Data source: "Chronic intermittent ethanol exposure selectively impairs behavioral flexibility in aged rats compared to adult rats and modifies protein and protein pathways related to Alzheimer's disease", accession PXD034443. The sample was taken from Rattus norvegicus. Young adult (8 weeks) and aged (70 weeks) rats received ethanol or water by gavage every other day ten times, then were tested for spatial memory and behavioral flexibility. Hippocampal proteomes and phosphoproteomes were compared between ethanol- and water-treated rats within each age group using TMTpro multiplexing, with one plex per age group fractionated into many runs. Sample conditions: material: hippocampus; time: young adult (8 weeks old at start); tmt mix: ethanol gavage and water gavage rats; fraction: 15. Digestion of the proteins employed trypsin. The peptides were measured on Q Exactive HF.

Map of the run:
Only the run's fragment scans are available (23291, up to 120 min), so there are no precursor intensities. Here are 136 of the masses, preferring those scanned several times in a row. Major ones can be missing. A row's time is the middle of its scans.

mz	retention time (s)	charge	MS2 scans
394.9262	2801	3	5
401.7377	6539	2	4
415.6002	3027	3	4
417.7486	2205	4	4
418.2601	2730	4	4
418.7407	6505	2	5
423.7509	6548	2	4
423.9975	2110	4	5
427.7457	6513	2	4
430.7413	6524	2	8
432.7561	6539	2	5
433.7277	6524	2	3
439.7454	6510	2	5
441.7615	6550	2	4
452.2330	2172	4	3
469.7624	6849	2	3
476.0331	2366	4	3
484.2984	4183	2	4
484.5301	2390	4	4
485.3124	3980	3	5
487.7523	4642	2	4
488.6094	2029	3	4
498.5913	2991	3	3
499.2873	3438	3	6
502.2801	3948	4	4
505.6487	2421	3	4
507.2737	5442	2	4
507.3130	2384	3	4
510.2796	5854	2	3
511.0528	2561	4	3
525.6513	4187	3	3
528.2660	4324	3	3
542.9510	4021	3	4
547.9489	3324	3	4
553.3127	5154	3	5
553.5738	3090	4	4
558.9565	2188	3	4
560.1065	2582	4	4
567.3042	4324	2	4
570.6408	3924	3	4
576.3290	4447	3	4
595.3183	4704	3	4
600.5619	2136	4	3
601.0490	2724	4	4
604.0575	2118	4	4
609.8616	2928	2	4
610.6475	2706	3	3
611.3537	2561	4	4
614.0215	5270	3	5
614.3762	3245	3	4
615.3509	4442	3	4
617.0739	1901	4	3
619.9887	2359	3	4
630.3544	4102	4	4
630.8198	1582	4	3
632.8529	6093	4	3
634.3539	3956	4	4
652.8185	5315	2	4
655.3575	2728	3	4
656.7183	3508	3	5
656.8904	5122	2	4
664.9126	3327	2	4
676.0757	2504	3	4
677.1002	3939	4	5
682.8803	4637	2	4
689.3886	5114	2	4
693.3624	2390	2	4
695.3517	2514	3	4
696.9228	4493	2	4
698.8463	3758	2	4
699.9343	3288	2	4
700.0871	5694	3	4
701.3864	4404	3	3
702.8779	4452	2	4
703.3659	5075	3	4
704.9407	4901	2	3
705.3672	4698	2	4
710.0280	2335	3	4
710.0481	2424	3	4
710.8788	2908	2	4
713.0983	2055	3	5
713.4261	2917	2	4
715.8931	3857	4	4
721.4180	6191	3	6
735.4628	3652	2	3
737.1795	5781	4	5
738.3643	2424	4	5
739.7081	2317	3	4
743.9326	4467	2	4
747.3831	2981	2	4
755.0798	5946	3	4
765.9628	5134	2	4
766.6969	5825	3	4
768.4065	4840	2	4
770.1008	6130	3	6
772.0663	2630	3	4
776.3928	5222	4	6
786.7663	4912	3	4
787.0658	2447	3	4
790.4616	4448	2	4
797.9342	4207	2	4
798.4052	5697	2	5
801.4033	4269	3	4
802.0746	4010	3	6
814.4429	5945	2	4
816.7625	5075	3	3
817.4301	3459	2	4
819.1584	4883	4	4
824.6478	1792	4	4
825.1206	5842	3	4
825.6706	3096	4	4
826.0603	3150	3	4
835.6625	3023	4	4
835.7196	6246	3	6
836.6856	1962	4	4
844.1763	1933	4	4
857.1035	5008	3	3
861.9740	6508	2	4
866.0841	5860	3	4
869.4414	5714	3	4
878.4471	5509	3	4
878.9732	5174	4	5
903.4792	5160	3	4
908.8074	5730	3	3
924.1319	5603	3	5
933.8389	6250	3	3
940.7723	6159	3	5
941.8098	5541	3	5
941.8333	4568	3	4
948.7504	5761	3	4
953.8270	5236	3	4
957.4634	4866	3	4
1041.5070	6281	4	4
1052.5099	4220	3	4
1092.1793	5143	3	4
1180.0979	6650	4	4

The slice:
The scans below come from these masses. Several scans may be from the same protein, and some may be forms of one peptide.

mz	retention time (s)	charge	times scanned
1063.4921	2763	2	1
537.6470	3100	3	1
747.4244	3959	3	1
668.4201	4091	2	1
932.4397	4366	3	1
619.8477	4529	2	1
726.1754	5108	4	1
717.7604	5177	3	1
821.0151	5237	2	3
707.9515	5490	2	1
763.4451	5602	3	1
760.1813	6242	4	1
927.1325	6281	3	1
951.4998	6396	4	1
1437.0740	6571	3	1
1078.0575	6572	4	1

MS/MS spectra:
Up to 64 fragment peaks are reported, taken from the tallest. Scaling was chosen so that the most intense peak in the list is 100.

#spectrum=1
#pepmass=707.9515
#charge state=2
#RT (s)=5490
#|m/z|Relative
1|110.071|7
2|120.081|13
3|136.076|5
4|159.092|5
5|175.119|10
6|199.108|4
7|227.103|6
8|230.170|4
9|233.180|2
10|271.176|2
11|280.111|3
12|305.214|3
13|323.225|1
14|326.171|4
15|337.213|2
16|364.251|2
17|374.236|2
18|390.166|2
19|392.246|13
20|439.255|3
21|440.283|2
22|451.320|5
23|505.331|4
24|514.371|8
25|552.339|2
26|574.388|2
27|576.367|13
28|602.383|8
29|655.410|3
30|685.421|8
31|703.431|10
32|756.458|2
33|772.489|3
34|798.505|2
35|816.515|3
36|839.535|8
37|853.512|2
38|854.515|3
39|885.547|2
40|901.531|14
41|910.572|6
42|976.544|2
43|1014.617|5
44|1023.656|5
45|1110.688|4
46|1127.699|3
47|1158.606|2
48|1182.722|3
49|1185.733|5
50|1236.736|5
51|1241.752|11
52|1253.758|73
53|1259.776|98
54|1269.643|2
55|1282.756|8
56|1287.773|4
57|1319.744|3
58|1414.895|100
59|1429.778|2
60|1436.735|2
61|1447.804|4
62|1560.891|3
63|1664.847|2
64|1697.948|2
What each peak is: 175.12 (y1 +R), 514.37 (y4 +LLL), 839.54 (y7 +PVE), 910.57 (y8 +A), 1023.66 (y9 +L), 392.25 (b1 +[+304.2071]-S), 505.33 (b2 +L), 576.37 (b3 +A), 772.49 (b5 +PV), 901.53 (b6 +E), 1014.62 (b7 +L), 1127.70 (b8 +L), 271.18 (y2-NH3), 655.41 (b4-H2O), 364.25 (a1), 1414.90 (precursor), 305.21 (tag ion)
Candidate: [+304.2071]-SLAPVELLLR, 0.99

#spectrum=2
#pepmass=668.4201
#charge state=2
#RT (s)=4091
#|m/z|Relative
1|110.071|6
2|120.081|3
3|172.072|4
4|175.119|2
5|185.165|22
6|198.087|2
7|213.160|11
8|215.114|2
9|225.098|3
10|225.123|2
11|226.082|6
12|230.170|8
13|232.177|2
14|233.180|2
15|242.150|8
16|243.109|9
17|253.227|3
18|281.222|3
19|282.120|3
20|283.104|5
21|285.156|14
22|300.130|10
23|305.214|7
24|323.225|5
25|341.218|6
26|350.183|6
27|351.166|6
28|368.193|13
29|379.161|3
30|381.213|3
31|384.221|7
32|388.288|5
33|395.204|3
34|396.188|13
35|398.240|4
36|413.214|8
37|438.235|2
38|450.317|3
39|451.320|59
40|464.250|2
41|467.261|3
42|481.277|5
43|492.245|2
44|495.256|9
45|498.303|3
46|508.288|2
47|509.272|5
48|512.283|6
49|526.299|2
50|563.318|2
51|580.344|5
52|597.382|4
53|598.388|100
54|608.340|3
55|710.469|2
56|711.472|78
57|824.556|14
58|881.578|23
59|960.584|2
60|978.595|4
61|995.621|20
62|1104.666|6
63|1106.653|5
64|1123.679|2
What each peak is: 451.32 (y1 +K[+304.2071]), 598.39 (y2 +F), 711.47 (y3 +L), 824.56 (y4 +L), 881.58 (y5 +G), 995.62 (y6 +N), 1123.68 (y7 +Q), 213.16 (b2 +VL), 341.22 (b3 +Q), 512.28 (b5 +NG), 978.60 (y6-NH3), 1106.65 (y7-NH3), 438.24 (b4-NH3), 495.26 (b5-NH3), 608.34 (b6-NH3), 185.17 (a2), 172.07 (int. NG), 215.11 (int. QN-CO), 242.15 (int. LQ), 243.11 (int. QN), 285.16 (int. NGL), 300.13 (int. QNG), 398.24 (int. NGLL), 413.21 (int. LQNG), 120.08 (imm F), 305.21 (tag ion)
Candidate: VLQNGLLFK[+304.2071], 0.95; else VIQNGILFK[+304.2071], 0.05

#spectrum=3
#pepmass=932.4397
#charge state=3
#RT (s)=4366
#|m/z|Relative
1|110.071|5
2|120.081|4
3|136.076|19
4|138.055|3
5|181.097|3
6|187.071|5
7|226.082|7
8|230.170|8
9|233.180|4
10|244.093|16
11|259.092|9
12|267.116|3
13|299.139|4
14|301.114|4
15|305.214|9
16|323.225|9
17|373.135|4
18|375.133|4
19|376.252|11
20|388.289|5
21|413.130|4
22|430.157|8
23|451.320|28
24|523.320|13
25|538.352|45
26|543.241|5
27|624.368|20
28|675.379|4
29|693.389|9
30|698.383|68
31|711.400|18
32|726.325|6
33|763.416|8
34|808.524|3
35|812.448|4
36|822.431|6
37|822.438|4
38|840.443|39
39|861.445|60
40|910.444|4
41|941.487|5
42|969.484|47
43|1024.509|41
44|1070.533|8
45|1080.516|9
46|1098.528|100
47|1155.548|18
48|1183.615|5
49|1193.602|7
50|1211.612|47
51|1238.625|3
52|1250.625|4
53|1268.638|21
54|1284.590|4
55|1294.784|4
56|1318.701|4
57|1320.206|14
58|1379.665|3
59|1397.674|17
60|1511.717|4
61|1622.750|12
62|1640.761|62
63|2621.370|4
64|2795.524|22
What each peak is: 451.32 (y1 +K[+304.2071]), 538.35 (y2 +S), 698.38 (y3 +C[+57.0215]), 861.45 (y4 +Y), 1024.51 (y5 +Y), 1155.55 (y6 +M), 1284.59 (y7 +E), 376.25 (b1 +[+304.2071]-A), 523.32 (b2 +F), 624.37 (b3 +T), 711.40 (b4 +S), 840.44 (b5 +E), 969.48 (b6 +E), 1098.53 (b7 +E), 1211.61 (b8 +L), 1268.64 (b9 +G), 1397.67 (b10 +E), 1511.72 (b11 +N), 1640.76 (b12 +E), 693.39 (b4-H2O), 822.43 (b5-H2O), 1080.52 (b7-H2O), 1193.60 (b8-H2O), 1250.63 (b9-H2O), 1379.67 (b10-H2O), 1622.75 (b12-H2O), 812.45 (a5), 941.49 (a6), 1070.53 (a7), 1183.62 (a8), 187.07 (int. GE), 226.08 (int. EN-H2O), 244.09 (int. EN), 259.09 (int. EE), 301.11 (int. GEN), 373.14 (int. ENE), 375.13 (int. NEM), 430.16 (int. GENE), 120.08 (imm F), 136.08 (imm Y), 305.21 (tag ion)
Candidate: [+304.2071]-AFTSEEELGENEMYYC[+57.0215]SK[+304.2071], 0.99

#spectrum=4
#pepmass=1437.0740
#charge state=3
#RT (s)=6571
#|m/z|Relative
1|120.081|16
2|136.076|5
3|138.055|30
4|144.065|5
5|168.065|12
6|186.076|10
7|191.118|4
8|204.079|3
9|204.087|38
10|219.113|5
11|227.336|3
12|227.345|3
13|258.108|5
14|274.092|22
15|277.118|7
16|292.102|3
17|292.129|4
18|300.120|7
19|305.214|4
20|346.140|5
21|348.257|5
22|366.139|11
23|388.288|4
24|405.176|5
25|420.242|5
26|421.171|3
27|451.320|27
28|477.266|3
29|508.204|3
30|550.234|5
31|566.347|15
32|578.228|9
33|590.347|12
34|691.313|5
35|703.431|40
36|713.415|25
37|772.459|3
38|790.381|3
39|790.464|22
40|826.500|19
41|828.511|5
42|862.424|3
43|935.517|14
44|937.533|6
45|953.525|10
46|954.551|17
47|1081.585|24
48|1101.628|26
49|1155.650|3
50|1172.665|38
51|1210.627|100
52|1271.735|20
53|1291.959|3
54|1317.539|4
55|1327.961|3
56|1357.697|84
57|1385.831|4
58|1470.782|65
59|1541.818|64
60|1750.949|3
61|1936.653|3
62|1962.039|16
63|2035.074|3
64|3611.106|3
What each peak is: 451.32 (y1 +K[+304.2071]), 566.35 (y2 +D), 713.42 (y3 +F), 826.50 (y4 +L), 954.55 (y5 +Q), 1101.63 (y6 +F), 1172.67 (y7 +A), 1271.74 (y8 +V), 1962.04 (y14), 420.24 (b1 +[+304.2071]-D), 477.27 (b2 +G), 590.35 (b3 +L), 703.43 (b4 +I), 790.46 (b5 +S), 953.53 (b6 +Y), 1081.59 (b7 +Q), 1210.63 (b8 +E), 1357.70 (b9 +F), 1470.78 (b10 +L), 1541.82 (b11 +A), 937.53 (y5-NH3), 772.46 (b5-H2O), 935.52 (b6-H2O), 191.12 (int. AF-CO), 219.11 (int. AF), 258.11 (int. QE), 277.12 (int. EF), 292.13 (int. YQ), 300.12 (int. PDS), 405.18 (int. QEF), 421.17 (int. YQE), 508.20 (int. SYQE), 578.23 (int. PDSMF), 691.31 (int. PDSMFI), 120.08 (imm F), 136.08 (imm Y), 305.21 (tag ion)
Candidate: [+304.2071]-DGLISYQEFLAFESVLC[+57.0215]APDSMFIVAFQLFDK[+304.2071], 0.99

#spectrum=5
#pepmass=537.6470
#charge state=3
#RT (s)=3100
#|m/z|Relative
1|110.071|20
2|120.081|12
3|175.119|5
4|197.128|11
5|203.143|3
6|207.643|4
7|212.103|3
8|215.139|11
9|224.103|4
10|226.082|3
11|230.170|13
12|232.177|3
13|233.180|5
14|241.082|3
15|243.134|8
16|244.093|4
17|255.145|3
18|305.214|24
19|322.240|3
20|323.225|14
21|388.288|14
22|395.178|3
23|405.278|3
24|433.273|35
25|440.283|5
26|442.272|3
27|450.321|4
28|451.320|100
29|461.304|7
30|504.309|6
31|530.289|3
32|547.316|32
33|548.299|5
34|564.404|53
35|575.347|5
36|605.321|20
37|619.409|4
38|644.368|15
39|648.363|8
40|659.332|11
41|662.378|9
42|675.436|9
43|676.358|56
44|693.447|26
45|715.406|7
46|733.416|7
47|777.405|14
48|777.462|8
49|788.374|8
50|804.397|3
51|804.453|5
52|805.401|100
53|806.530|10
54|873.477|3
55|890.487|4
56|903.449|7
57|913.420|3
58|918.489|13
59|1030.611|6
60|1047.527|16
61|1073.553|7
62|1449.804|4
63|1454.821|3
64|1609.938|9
What each peak is: 451.32 (y1 +K[+304.2071]), 564.40 (y2 +I), 693.45 (y3 +E), 806.53 (y4 +L), 433.27 (b1 +[+304.2071]-Q), 547.32 (b2 +N), 676.36 (b3 +E), 805.40 (b4 +E), 918.49 (b5 +L), 1047.53 (b6 +E), 675.44 (y3-H2O), 530.29 (b2-NH3), 659.33 (b3-NH3), 788.37 (b4-NH3), 405.28 (a1), 648.36 (a3), 777.41 (a4), 890.49 (a5), 215.14 (int. EL-CO), 226.08 (int. NE-H2O), 243.13 (int. EL), 244.09 (int. NE), 305.21 (tag ion)
Candidate: [+304.2071]-QNEELEIK[+304.2071], 0.99

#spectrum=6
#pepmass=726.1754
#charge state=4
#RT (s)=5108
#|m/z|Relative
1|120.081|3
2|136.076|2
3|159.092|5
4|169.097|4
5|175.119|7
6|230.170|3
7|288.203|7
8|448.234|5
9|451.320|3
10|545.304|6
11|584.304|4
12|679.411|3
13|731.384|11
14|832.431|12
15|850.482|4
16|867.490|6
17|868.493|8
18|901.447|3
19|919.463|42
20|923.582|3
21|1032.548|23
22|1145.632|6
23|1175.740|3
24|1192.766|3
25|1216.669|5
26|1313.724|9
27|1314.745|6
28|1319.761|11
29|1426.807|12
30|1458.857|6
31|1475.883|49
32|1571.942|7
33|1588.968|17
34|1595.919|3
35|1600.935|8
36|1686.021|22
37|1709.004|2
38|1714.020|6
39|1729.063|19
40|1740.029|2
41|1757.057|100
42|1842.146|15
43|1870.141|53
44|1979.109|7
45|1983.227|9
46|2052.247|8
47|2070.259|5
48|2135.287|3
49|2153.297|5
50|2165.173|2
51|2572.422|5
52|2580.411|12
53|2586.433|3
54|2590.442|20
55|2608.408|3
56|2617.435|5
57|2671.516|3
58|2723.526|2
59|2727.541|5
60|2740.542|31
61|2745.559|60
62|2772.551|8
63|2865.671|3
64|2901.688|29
What each peak is: 175.12 (y1 +R), 288.20 (y2 +L), 545.30 (y4 +QE), 731.38 (y5 +W), 832.43 (y6 +T), 919.46 (y7 +S), 1032.55 (y8 +I), 1145.63 (y9 +I), 1216.67 (y10 +A), 1313.72 (y11 +P), 1426.81 (y12 +L), 1979.11 (y17), 2165.17 (y19 +GE), 923.58 (b3 +[+304.2071]-K[+304.2071]GE), 1192.77 (b5 +LR), 1475.88 (b8 +PAD), 1588.97 (b9 +L), 1686.02 (b10 +P), 1757.06 (b11 +A), 1870.14 (b12 +I), 1983.23 (b13 +I), 2070.26 (b14 +S), 901.45 (y7-H2O), 1175.74 (b5-NH3), 1458.86 (b8-NH3), 1571.94 (b9-NH3), 1740.03 (b11-NH3), 2052.25 (b14-H2O), 2153.30 (b15-H2O), 1729.06 (a11), 1842.15 (a12), 2901.69 (precursor), 169.10 (int. PA), 159.09 (imm W)
Candidate: [+304.2071]-K[+304.2071]GELRPADLPAIISTWQELR, 0.99

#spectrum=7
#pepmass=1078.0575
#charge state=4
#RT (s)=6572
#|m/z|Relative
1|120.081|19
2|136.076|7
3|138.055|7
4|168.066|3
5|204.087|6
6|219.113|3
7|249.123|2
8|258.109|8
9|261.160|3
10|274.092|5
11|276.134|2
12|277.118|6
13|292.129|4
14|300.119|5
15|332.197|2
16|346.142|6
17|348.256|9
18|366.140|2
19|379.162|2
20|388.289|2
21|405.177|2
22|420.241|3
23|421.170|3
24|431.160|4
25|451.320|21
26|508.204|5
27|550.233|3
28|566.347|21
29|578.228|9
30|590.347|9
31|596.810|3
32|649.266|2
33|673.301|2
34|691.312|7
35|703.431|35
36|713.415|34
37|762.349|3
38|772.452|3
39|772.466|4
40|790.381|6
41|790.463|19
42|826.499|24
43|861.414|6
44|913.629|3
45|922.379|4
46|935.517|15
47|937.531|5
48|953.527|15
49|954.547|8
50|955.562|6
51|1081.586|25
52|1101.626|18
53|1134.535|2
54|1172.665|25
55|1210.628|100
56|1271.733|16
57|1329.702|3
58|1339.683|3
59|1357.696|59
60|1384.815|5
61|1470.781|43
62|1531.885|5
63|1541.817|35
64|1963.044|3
The same neutral mass as scan 4, in a different charge state and at about the same time. Recurring here: scan 4's b11, y1, y2, y3, y4, y6, y7 and y8.
What each peak is: 451.32 (y1 +K[+304.2071]), 566.35 (y2 +D), 713.42 (y3 +F), 826.50 (y4 +L), 1101.63 (y6 +FQ), 1172.67 (y7 +A), 1271.73 (y8 +V), 1384.82 (y9 +I), 1531.89 (y10 +F), 420.24 (b1 +[+304.2071]-D), 590.35 (b3 +GL), 703.43 (b4 +I), 790.46 (b5 +S), 953.53 (b6 +Y), 1081.59 (b7 +Q), 1210.63 (b8 +E), 1357.70 (b9 +F), 1470.78 (b10 +L), 1541.82 (b11 +A), 937.53 (y5-NH3), 772.45 (b5-H2O), 935.52 (b6-H2O), 1339.68 (b9-H2O), 1329.70 (a9), 219.11 (int. AF), 249.12 (int. EF-CO), 258.11 (int. QE), 261.16 (int. FL), 276.13 (int. FQ), 277.12 (int. EF), 292.13 (int. YQ), 300.12 (int. PDS), 332.20 (int. FLA), 379.16 (int. SYQ), 405.18 (int. QEF), 421.17 (int. YQE), 431.16 (int. PDSM), 508.20 (int. SYQE), 578.23 (int. PDSMF), 691.31 (int. PDSMFI), 120.08 (imm F), 136.08 (imm Y)
Candidate: [+304.2071]-DGLISYQEFLAFESVLC[+57.0215]APDSMFIVAFQLFDK[+304.2071], 0.99

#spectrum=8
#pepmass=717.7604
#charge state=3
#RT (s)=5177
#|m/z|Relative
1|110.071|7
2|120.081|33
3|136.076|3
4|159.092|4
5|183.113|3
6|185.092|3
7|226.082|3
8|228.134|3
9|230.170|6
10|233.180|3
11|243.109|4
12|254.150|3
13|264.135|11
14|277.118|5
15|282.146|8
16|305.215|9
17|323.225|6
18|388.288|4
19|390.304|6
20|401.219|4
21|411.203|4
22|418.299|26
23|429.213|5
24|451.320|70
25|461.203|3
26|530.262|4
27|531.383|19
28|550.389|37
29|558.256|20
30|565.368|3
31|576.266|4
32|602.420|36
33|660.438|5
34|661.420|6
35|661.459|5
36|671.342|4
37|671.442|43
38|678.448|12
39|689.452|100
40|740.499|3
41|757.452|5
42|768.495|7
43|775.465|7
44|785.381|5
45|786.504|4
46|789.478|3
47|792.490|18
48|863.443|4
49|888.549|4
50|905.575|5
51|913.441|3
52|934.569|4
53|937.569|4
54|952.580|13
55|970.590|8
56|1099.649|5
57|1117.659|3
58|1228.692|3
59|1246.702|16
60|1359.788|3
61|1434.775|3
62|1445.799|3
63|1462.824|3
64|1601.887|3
What each peak is: 451.32 (y1 +K[+304.2071]), 550.39 (y2 +V), 678.45 (y3 +Q), 792.49 (y4 +N), 905.58 (y5 +L), 1462.82 (y10), 418.30 (b1 +[+304.2071]-I), 531.38 (b2 +L), 602.42 (b3 +A), 689.45 (b4 +S), 786.50 (b5 +P), 970.59 (b7 +PS), 1117.66 (b8 +F), 1246.70 (b9 +E), 1359.79 (b10 +L), 1601.89 (b12 +NQ), 660.44 (y3-H2O), 661.42 (y3-NH3), 775.47 (y4-NH3), 888.55 (y5-NH3), 1445.80 (y10-NH3), 671.44 (b4-H2O), 768.50 (b5-H2O), 952.58 (b7-H2O), 1099.65 (b8-H2O), 1228.69 (b9-H2O), 390.30 (a1), 661.46 (a4), 185.09 (int. SP), 228.13 (int. LN), 243.11 (int. NQ), 264.14 (int. SPP-H2O), 277.12 (int. FE), 282.15 (int. SPP), 429.21 (int. PPSF), 461.20 (int. PSFE), 558.26 (int. PPSFE), 671.34 (int. PPSFEL), 120.08 (imm F), 305.22 (tag ion)
Candidate: [+304.2071]-ILASPPSFELNQVK[+304.2071], 0.99

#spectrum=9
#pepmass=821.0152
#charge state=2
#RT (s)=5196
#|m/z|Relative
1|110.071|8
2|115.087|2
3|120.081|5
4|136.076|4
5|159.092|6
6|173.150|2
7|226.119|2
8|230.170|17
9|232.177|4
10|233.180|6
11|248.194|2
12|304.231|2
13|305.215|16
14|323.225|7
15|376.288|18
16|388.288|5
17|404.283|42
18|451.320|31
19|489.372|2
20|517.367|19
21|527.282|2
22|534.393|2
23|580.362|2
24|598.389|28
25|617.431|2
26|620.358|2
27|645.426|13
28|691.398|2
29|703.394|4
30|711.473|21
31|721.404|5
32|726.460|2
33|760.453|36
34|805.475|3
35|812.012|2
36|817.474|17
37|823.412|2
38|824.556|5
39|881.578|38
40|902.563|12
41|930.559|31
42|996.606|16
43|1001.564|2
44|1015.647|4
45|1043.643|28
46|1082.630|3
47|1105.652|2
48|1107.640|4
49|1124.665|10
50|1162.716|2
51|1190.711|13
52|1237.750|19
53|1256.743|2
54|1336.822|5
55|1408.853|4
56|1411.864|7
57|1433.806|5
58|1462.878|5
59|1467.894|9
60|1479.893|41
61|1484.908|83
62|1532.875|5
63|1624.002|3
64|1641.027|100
Compared with scan 2, the neutral mass is about 305.19 Da heavier. Shared peaks include that scan's y1, y2, y3, y4 and y5. Shifted by that mass: that scan's b5 to 817.47.
What each peak is: 451.32 (y1 +K[+304.2071]), 598.39 (y2 +F), 711.47 (y3 +L), 824.56 (y4 +L), 881.58 (y5 +G), 996.61 (y6 +N[+0.9840]), 1124.67 (y7 +Q), 1237.75 (y8 +L), 404.28 (b1 +[+304.2071]-V), 517.37 (b2 +L), 645.43 (b3 +Q), 760.45 (b4 +N[+0.9840]), 817.47 (b5 +G), 930.56 (b6 +L), 1043.64 (b7 +L), 1190.71 (b8 +F), 1107.64 (y7-NH3), 376.29 (a1), 489.37 (a2), 617.43 (a3), 902.56 (a6), 1015.65 (a7), 1162.72 (a8), 812.01 (precursor-H2O++), 1641.03 (precursor), 120.08 (imm F), 305.22 (tag ion)
Candidate: [+304.2071]-VLQN[+0.9840]GLLFK[+304.2071], 0.95; else [+304.2071]-VIQN[+0.9840]GILFK[+304.2071], 0.05

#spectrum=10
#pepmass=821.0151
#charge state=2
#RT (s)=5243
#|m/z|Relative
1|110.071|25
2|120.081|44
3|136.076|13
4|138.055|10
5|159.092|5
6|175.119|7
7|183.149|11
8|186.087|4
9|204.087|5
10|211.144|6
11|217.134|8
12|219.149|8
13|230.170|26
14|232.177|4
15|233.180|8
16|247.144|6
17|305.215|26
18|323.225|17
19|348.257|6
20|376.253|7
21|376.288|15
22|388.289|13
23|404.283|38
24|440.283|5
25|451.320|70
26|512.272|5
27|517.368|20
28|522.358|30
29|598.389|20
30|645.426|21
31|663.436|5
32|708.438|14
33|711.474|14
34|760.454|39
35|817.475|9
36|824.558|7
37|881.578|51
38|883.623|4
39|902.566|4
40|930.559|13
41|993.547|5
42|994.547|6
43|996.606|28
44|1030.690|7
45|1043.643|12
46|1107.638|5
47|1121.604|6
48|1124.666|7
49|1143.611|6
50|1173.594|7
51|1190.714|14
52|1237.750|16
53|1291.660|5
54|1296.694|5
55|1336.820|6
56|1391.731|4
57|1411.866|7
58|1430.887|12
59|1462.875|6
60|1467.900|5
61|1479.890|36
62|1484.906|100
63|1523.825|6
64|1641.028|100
Same precursor as scan 9. The peaks in common include scan 9's y1, y2, y3, y4, y5, y6, y7 and y8.
What each peak is: 451.32 (y1 +K[+304.2071]), 598.39 (y2 +F), 711.47 (y3 +L), 824.56 (y4 +L), 881.58 (y5 +G), 996.61 (y6 +N[+0.9840]), 1124.67 (y7 +Q), 1237.75 (y8 +L), 404.28 (b1 +[+304.2071]-V), 517.37 (b2 +L), 645.43 (b3 +Q), 760.45 (b4 +N[+0.9840]), 817.48 (b5 +G), 930.56 (b6 +L), 1043.64 (b7 +L), 1190.71 (b8 +F), 1107.64 (y7-NH3), 376.29 (a1), 902.57 (a6), 1641.03 (precursor), 120.08 (imm F), 305.22 (tag ion)
Candidate: [+304.2071]-VLQN[+0.9840]GLLFK[+304.2071], 0.95; else [+304.2071]-VIQN[+0.9840]GILFK[+304.2071], 0.05

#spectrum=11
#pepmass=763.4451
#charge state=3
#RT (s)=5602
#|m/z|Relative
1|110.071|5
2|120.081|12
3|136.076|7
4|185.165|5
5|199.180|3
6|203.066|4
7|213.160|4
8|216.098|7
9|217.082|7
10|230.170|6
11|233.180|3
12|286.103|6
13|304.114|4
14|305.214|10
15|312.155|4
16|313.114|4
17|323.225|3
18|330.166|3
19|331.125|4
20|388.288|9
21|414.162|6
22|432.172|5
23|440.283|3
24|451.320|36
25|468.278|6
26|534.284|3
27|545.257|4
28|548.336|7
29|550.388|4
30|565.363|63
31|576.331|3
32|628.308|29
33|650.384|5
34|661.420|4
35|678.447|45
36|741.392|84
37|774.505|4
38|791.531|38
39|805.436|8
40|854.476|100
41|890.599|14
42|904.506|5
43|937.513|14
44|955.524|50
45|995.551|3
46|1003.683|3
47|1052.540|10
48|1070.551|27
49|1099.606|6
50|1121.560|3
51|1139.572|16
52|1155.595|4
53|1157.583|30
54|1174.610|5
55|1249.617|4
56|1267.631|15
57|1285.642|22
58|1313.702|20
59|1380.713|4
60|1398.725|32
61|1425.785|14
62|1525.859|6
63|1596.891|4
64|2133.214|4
What each peak is: 451.32 (y1 +K[+304.2071]), 565.36 (y2 +N), 678.45 (y3 +L), 791.53 (y4 +L), 890.60 (y5 +V), 1003.68 (y6 +L), 468.28 (b1 +[+304.2071]-Y), 628.31 (b2 +C[+57.0215]), 741.39 (b3 +I), 854.48 (b4 +L), 955.52 (b5 +T), 1070.55 (b6 +D), 1157.58 (b7 +S), 1285.64 (b8 +Q), 1398.73 (b9 +L), 548.34 (y2-NH3), 661.42 (y3-NH3), 774.51 (y4-NH3), 937.51 (b5-H2O), 1052.54 (b6-H2O), 1139.57 (b7-H2O), 1267.63 (b8-H2O), 1380.71 (b9-H2O), 440.28 (a1), 185.17 (int. LV-CO), 203.07 (int. DS), 213.16 (int. LV), 216.10 (int. SQ), 217.08 (int. TD), 286.10 (int. TDS-H2O), 304.11 (int. TDS), 312.16 (int. LTD-H2O), 313.11 (int. DSQ-H2O), 330.17 (int. LTD), 331.13 (int. DSQ), 432.17 (int. TDSQ), 136.08 (imm Y), 305.21 (tag ion)
Candidate: [+304.2071]-YC[+57.0215]ILTDSQLVLLNK[+304.2071], 0.99

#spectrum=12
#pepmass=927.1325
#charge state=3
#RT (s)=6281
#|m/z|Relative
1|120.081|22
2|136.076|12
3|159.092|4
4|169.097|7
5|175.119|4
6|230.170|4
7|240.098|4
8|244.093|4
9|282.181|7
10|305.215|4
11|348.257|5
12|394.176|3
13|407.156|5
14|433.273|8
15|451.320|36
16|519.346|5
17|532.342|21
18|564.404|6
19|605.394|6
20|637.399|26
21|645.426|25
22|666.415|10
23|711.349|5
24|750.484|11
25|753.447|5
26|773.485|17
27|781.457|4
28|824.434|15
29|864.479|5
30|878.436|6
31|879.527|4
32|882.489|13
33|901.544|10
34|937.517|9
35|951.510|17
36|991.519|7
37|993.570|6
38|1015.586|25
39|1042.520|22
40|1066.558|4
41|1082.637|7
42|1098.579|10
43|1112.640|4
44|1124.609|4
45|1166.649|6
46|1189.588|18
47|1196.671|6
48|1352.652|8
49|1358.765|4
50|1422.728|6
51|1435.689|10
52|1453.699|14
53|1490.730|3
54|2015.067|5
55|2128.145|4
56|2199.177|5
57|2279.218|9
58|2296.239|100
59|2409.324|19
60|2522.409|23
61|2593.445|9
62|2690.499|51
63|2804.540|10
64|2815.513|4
What each peak is: 451.32 (y1 +K[+304.2071]), 637.40 (y2 +W), 750.48 (y3 +L), 879.53 (y4 +E), 993.57 (y5 +N), 1124.61 (y6 +M), 519.35 (b2 +[+304.2071]-TI), 666.42 (b3 +F), 753.45 (b4 +S), 882.49 (b5 +E), 1042.52 (b6 +C[+57.0215]), 1189.59 (b7 +F), 1352.65 (b8 +Y), 1453.70 (b9 +T), 864.48 (b5-H2O), 1435.69 (b9-H2O), 120.08 (imm F), 136.08 (imm Y), 159.09 (imm W), 305.22 (tag ion)
Candidate: [+304.2071]-TIFSEC[+57.0215]FYTMAMNELWK[+304.2071], 0.99
Probably co-isolated: [+304.2071]-MGMSIIEQLDPVSFSNYLK[+304.2071], charge 3, m/z 927.50; its peaks: 564.40 (y2), 711.35 (b4), 824.43 (b5), 937.52 (b6), 1066.56 (b7), 1358.77 (y9), 1422.73 (b10)

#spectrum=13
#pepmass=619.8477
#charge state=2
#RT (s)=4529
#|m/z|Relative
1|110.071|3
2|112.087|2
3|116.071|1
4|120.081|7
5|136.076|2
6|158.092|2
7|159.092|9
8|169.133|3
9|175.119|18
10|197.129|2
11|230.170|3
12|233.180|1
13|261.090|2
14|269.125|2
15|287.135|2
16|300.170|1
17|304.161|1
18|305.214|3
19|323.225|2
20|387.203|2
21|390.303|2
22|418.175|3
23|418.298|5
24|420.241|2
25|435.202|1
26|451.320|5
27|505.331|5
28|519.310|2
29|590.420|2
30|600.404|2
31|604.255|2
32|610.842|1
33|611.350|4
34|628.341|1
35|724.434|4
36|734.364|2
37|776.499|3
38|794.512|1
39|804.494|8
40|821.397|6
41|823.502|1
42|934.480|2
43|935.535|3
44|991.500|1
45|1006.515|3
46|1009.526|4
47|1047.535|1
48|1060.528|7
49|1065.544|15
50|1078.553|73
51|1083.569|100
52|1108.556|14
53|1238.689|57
What each peak is: 175.12 (y1 +R), 304.16 (y2 +E), 435.20 (y3 +M), 734.36 (y5 +LW), 821.40 (y6 +S), 418.30 (b1 +[+304.2071]-L), 505.33 (b2 +S), 804.49 (b4 +LW), 935.54 (b5 +M), 158.09 (y1-NH3), 287.14 (y2-NH3), 418.18 (y3-NH3), 604.26 (y4-NH3), 600.40 (b3-H2O), 390.30 (a1), 590.42 (a3), 776.50 (a4), 610.84 (precursor-H2O++), 1238.69 (precursor), 112.09 (imm R-NH3), 159.09 (imm W), 305.21 (tag ion)
Candidate: [+304.2071]-LSLWMER, 0.99

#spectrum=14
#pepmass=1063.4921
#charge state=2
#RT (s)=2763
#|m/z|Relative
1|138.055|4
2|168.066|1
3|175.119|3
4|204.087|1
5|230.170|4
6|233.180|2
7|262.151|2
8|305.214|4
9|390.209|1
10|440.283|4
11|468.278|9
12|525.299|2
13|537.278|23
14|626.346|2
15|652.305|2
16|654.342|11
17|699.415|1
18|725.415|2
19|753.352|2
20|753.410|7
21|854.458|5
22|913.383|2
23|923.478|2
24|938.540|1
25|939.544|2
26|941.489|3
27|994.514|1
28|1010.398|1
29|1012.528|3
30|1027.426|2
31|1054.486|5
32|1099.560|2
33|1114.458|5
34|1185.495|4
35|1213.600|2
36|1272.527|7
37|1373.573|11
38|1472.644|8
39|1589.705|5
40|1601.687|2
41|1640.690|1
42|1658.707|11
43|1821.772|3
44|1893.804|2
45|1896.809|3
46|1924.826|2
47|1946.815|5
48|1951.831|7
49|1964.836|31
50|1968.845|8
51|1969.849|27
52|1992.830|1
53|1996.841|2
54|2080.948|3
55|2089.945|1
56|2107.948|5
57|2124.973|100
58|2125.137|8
What each peak is: 175.12 (y1 +R), 262.15 (y2 +S), 390.21 (y3 +Q), 537.28 (y4 +F), 652.31 (y5 +D), 753.35 (y6 +T), 913.38 (y7 +C[+57.0215]), 1027.43 (y8 +N), 1114.46 (y9 +S), 1185.50 (y10 +A), 1272.53 (y11 +S), 1373.57 (y12 +T), 1472.64 (y13 +V), 1601.69 (y14 +E), 1658.71 (y15 +G), 468.28 (b1 +[+304.2071]-Y), 525.30 (b2 +G), 654.34 (b3 +E), 753.41 (b4 +V), 854.46 (b5 +T), 941.49 (b6 +S), 1012.53 (b7 +A), 1099.56 (b8 +S), 1213.60 (b9 +N), 1589.71 (b12 +C[+57.0215]TD), 1010.40 (y8-NH3), 1640.69 (y15-H2O), 923.48 (b6-H2O), 994.51 (b7-H2O), 440.28 (a1), 626.35 (a3), 725.42 (a4), 1054.49 (precursor-H2O++), 305.21 (tag ion)
Candidate: [+304.2071]-YGEVTSASNC[+57.0215]TDFQSR, 0.99

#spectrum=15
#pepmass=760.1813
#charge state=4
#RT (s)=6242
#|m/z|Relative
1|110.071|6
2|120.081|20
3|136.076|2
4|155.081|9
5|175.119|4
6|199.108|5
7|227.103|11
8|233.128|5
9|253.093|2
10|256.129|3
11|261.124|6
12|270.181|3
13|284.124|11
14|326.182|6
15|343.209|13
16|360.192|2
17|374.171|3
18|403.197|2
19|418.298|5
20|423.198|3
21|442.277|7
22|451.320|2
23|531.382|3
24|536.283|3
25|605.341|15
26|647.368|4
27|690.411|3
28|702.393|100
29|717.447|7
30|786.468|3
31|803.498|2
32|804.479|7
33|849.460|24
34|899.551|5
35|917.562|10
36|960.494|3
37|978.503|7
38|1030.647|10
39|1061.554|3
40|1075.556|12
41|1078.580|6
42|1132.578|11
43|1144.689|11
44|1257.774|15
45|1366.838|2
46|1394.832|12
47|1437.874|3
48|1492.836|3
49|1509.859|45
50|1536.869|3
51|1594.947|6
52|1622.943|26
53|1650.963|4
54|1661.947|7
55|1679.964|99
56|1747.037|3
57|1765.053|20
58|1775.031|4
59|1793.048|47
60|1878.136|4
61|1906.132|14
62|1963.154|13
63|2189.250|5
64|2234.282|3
What each peak is: 175.12 (y1 +R), 343.21 (y3 +PA), 442.28 (y4 +V), 605.34 (y5 +Y), 702.39 (y6 +P), 849.46 (y7 +F), 978.50 (y8 +E), 1075.56 (y9 +P), 1132.58 (y10 +G), 418.30 (b1 +[+304.2071]-I), 531.38 (b2 +I), 717.45 (b4 +AD), 804.48 (b5 +S), 917.56 (b6 +I), 1030.65 (b7 +L), 1144.69 (b8 +N), 1257.77 (b9 +L), 1394.83 (b10 +H), 1509.86 (b11 +D), 1622.94 (b12 +L), 1679.96 (b13 +G), 1793.05 (b14 +L), 1906.13 (b15 +I), 1963.15 (b16 +G), 2189.25 (b18 +PE), 326.18 (y3-NH3), 960.49 (y8-H2O), 786.47 (b5-H2O), 899.55 (b6-H2O), 1492.84 (b11-NH3), 1661.95 (b13-H2O), 1775.03 (b14-H2O), 1366.84 (a10), 1594.95 (a12), 1765.05 (a14), 1878.14 (a15), 155.08 (int. GP), 199.11 (int. PE-CO), 227.10 (int. PE), 233.13 (int. PY-CO), 253.09 (int. HD), 261.12 (int. PY), 284.12 (int. GPE), 360.19 (int. PYV), 374.17 (int. PEF), 423.20 (int. HDLG), 110.07 (imm H), 120.08 (imm F), 136.08 (imm Y)
Candidate: [+304.2071]-IIADSILNLHDLGLIGPEFPYVPAR, 0.99

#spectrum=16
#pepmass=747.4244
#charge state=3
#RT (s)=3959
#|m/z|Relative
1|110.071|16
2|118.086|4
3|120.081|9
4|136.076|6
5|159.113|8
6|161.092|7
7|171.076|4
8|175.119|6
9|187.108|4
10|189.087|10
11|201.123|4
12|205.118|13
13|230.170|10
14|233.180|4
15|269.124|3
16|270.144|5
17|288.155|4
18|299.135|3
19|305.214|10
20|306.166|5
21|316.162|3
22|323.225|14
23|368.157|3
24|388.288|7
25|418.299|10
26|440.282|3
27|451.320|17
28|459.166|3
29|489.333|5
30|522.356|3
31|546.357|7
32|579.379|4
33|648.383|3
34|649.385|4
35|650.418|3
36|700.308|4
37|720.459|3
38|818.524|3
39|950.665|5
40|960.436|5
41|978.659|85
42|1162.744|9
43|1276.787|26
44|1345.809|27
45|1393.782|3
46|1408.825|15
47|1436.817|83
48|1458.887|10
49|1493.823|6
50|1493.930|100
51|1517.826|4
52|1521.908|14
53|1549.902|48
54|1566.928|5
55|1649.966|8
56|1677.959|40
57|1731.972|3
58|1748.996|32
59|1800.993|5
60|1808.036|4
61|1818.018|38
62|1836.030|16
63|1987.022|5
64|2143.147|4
What each peak is: 118.09 (y1 +V), 205.12 (y2 +S), 306.17 (y3 +T), 418.30 (b1 +[+304.2071]-L), 546.36 (b2 +Q), 978.66 (b3 +K[+304.2071]), 1162.74 (b5 +PS), 1276.79 (b6 +N), 1436.82 (b7 +C[+57.0215]), 1549.90 (b8 +L), 1677.96 (b9 +Q), 1749.00 (b10 +A), 1836.03 (b11 +S), 187.11 (y2-H2O), 288.16 (y3-H2O), 1731.97 (b10-NH3), 1818.02 (b11-H2O), 950.67 (a3), 1408.83 (a7), 1521.91 (a8), 1649.97 (a9), 1808.04 (a11), 161.09 (int. TS-CO), 171.08 (int. TS-H2O), 189.09 (int. TS), 201.12 (int. VT), 299.14 (int. PSN), 459.17 (int. PSNC[+57.0215]), 700.31 (int. PSNC[+57.0215]LQ), 305.21 (tag ion)
Candidate: [+304.2071]-LQK[+304.2071]PSNC[+57.0215]LQASVTSV, 0.99

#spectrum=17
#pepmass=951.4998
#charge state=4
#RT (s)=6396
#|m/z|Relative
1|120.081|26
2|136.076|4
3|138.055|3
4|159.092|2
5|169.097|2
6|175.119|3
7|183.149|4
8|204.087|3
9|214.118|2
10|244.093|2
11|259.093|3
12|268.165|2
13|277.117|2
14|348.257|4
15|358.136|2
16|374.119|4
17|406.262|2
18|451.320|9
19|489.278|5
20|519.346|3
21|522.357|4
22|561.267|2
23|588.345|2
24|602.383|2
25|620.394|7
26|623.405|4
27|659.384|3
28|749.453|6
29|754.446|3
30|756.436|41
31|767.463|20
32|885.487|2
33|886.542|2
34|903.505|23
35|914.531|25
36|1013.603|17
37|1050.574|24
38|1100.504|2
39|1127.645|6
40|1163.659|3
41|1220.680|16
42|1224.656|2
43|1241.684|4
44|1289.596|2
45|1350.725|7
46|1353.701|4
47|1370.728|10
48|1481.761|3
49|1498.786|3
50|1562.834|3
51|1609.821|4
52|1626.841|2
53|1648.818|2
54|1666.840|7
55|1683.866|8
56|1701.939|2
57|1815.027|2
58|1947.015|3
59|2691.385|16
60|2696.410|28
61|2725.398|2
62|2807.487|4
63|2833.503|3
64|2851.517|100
What each peak is: 175.12 (y1 +R), 489.28 (y4 +SLN), 588.35 (y5 +V), 659.38 (y6 +A), 756.44 (y7 +P), 903.51 (y8 +F), 1050.57 (y9 +F), 1163.66 (y10 +L), 1220.68 (y11 +G), 1562.83 (y14 +NVE), 406.26 (b1 +[+304.2071]-T), 519.35 (b2 +L), 620.39 (b3 +T), 767.46 (b4 +F), 914.53 (b5 +F), 1013.60 (b6 +V), 1127.65 (b7 +N), 1241.68 (b8 +N), 1370.73 (b9 +E), 1498.79 (b10 +Q), 1626.84 (b11 +Q), 1683.87 (b12 +G), 885.49 (y8-H2O), 602.38 (b3-H2O), 749.45 (b4-H2O), 1224.66 (b8-NH3), 1353.70 (b9-NH3), 1481.76 (b10-NH3), 1609.82 (b11-NH3), 1666.84 (b12-NH3), 1947.02 (b15-H2O), 169.10 (int. PA), 214.12 (int. VN), 244.09 (int. NE), 268.17 (int. GPI), 277.12 (int. FE), 358.14 (int. NNE), 120.08 (imm F)
Candidate: [+304.2071]-TLTFFVNNEQQGPIAFENVEGLFFPAVSLNR, 0.99

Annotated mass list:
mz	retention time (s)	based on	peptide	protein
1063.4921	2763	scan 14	[+304.2071]-YGEVTSASNC[+57.0215]TDFQSR	Sars2
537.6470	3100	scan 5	[+304.2071]-QNEELEIK[+304.2071]	Ralbp1
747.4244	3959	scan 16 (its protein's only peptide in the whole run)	[+304.2071]-LQK[+304.2071]PSNC[+57.0215]LQASVTSV	Stox2 (rests on one peptide)
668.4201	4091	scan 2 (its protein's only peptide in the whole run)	VLQNGLLFK[+304.2071]	Gpd1l (rests on one peptide)
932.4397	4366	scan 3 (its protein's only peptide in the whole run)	[+304.2071]-AFTSEEELGENEMYYC[+57.0215]SK[+304.2071]	Usp32 (rests on one peptide)
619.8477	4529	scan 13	[+304.2071]-LSLWMER	Dnajc16
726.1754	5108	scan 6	[+304.2071]-K[+304.2071]GELRPADLPAIISTWQELR	Sars2
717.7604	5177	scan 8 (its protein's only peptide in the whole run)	[+304.2071]-ILASPPSFELNQVK[+304.2071]	Cntn5 (rests on one peptide)
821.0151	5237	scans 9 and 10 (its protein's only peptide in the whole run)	[+304.2071]-VLQN[+0.9840]GLLFK[+304.2071]	Gpd1l (rests on one peptide)
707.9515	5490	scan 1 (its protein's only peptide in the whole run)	[+304.2071]-SLAPVELLLR	Pkn1 (rests on one peptide)
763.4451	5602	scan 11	[+304.2071]-YC[+57.0215]ILTDSQLVLLNK[+304.2071]	Rasal2
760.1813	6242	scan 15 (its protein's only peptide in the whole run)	[+304.2071]-IIADSILNLHDLGLIGPEFPYVPAR	Hdac11 (rests on one peptide)
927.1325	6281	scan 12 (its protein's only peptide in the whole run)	[+304.2071]-TIFSEC[+57.0215]FYTMAMNELWK[+304.2071]	Renbp (rests on one peptide)
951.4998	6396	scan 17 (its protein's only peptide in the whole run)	[+304.2071]-TLTFFVNNEQQGPIAFENVEGLFFPAVSLNR	Trim9 (rests on one peptide)
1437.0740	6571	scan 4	[+304.2071]-DGLISYQEFLAFESVLC[+57.0215]APDSMFIVAFQLFDK[+304.2071]	Slc25a12
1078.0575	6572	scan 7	[+304.2071]-DGLISYQEFLAFESVLC[+57.0215]APDSMFIVAFQLFDK[+304.2071]	Slc25a12

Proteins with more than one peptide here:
- Scans 6 and 14: 2 peptides of Serine--tRNA ligase, mitochondrial (Sars2, D3ZM09). These scans cover residues 78-97 and 416-431 of its 518 residues.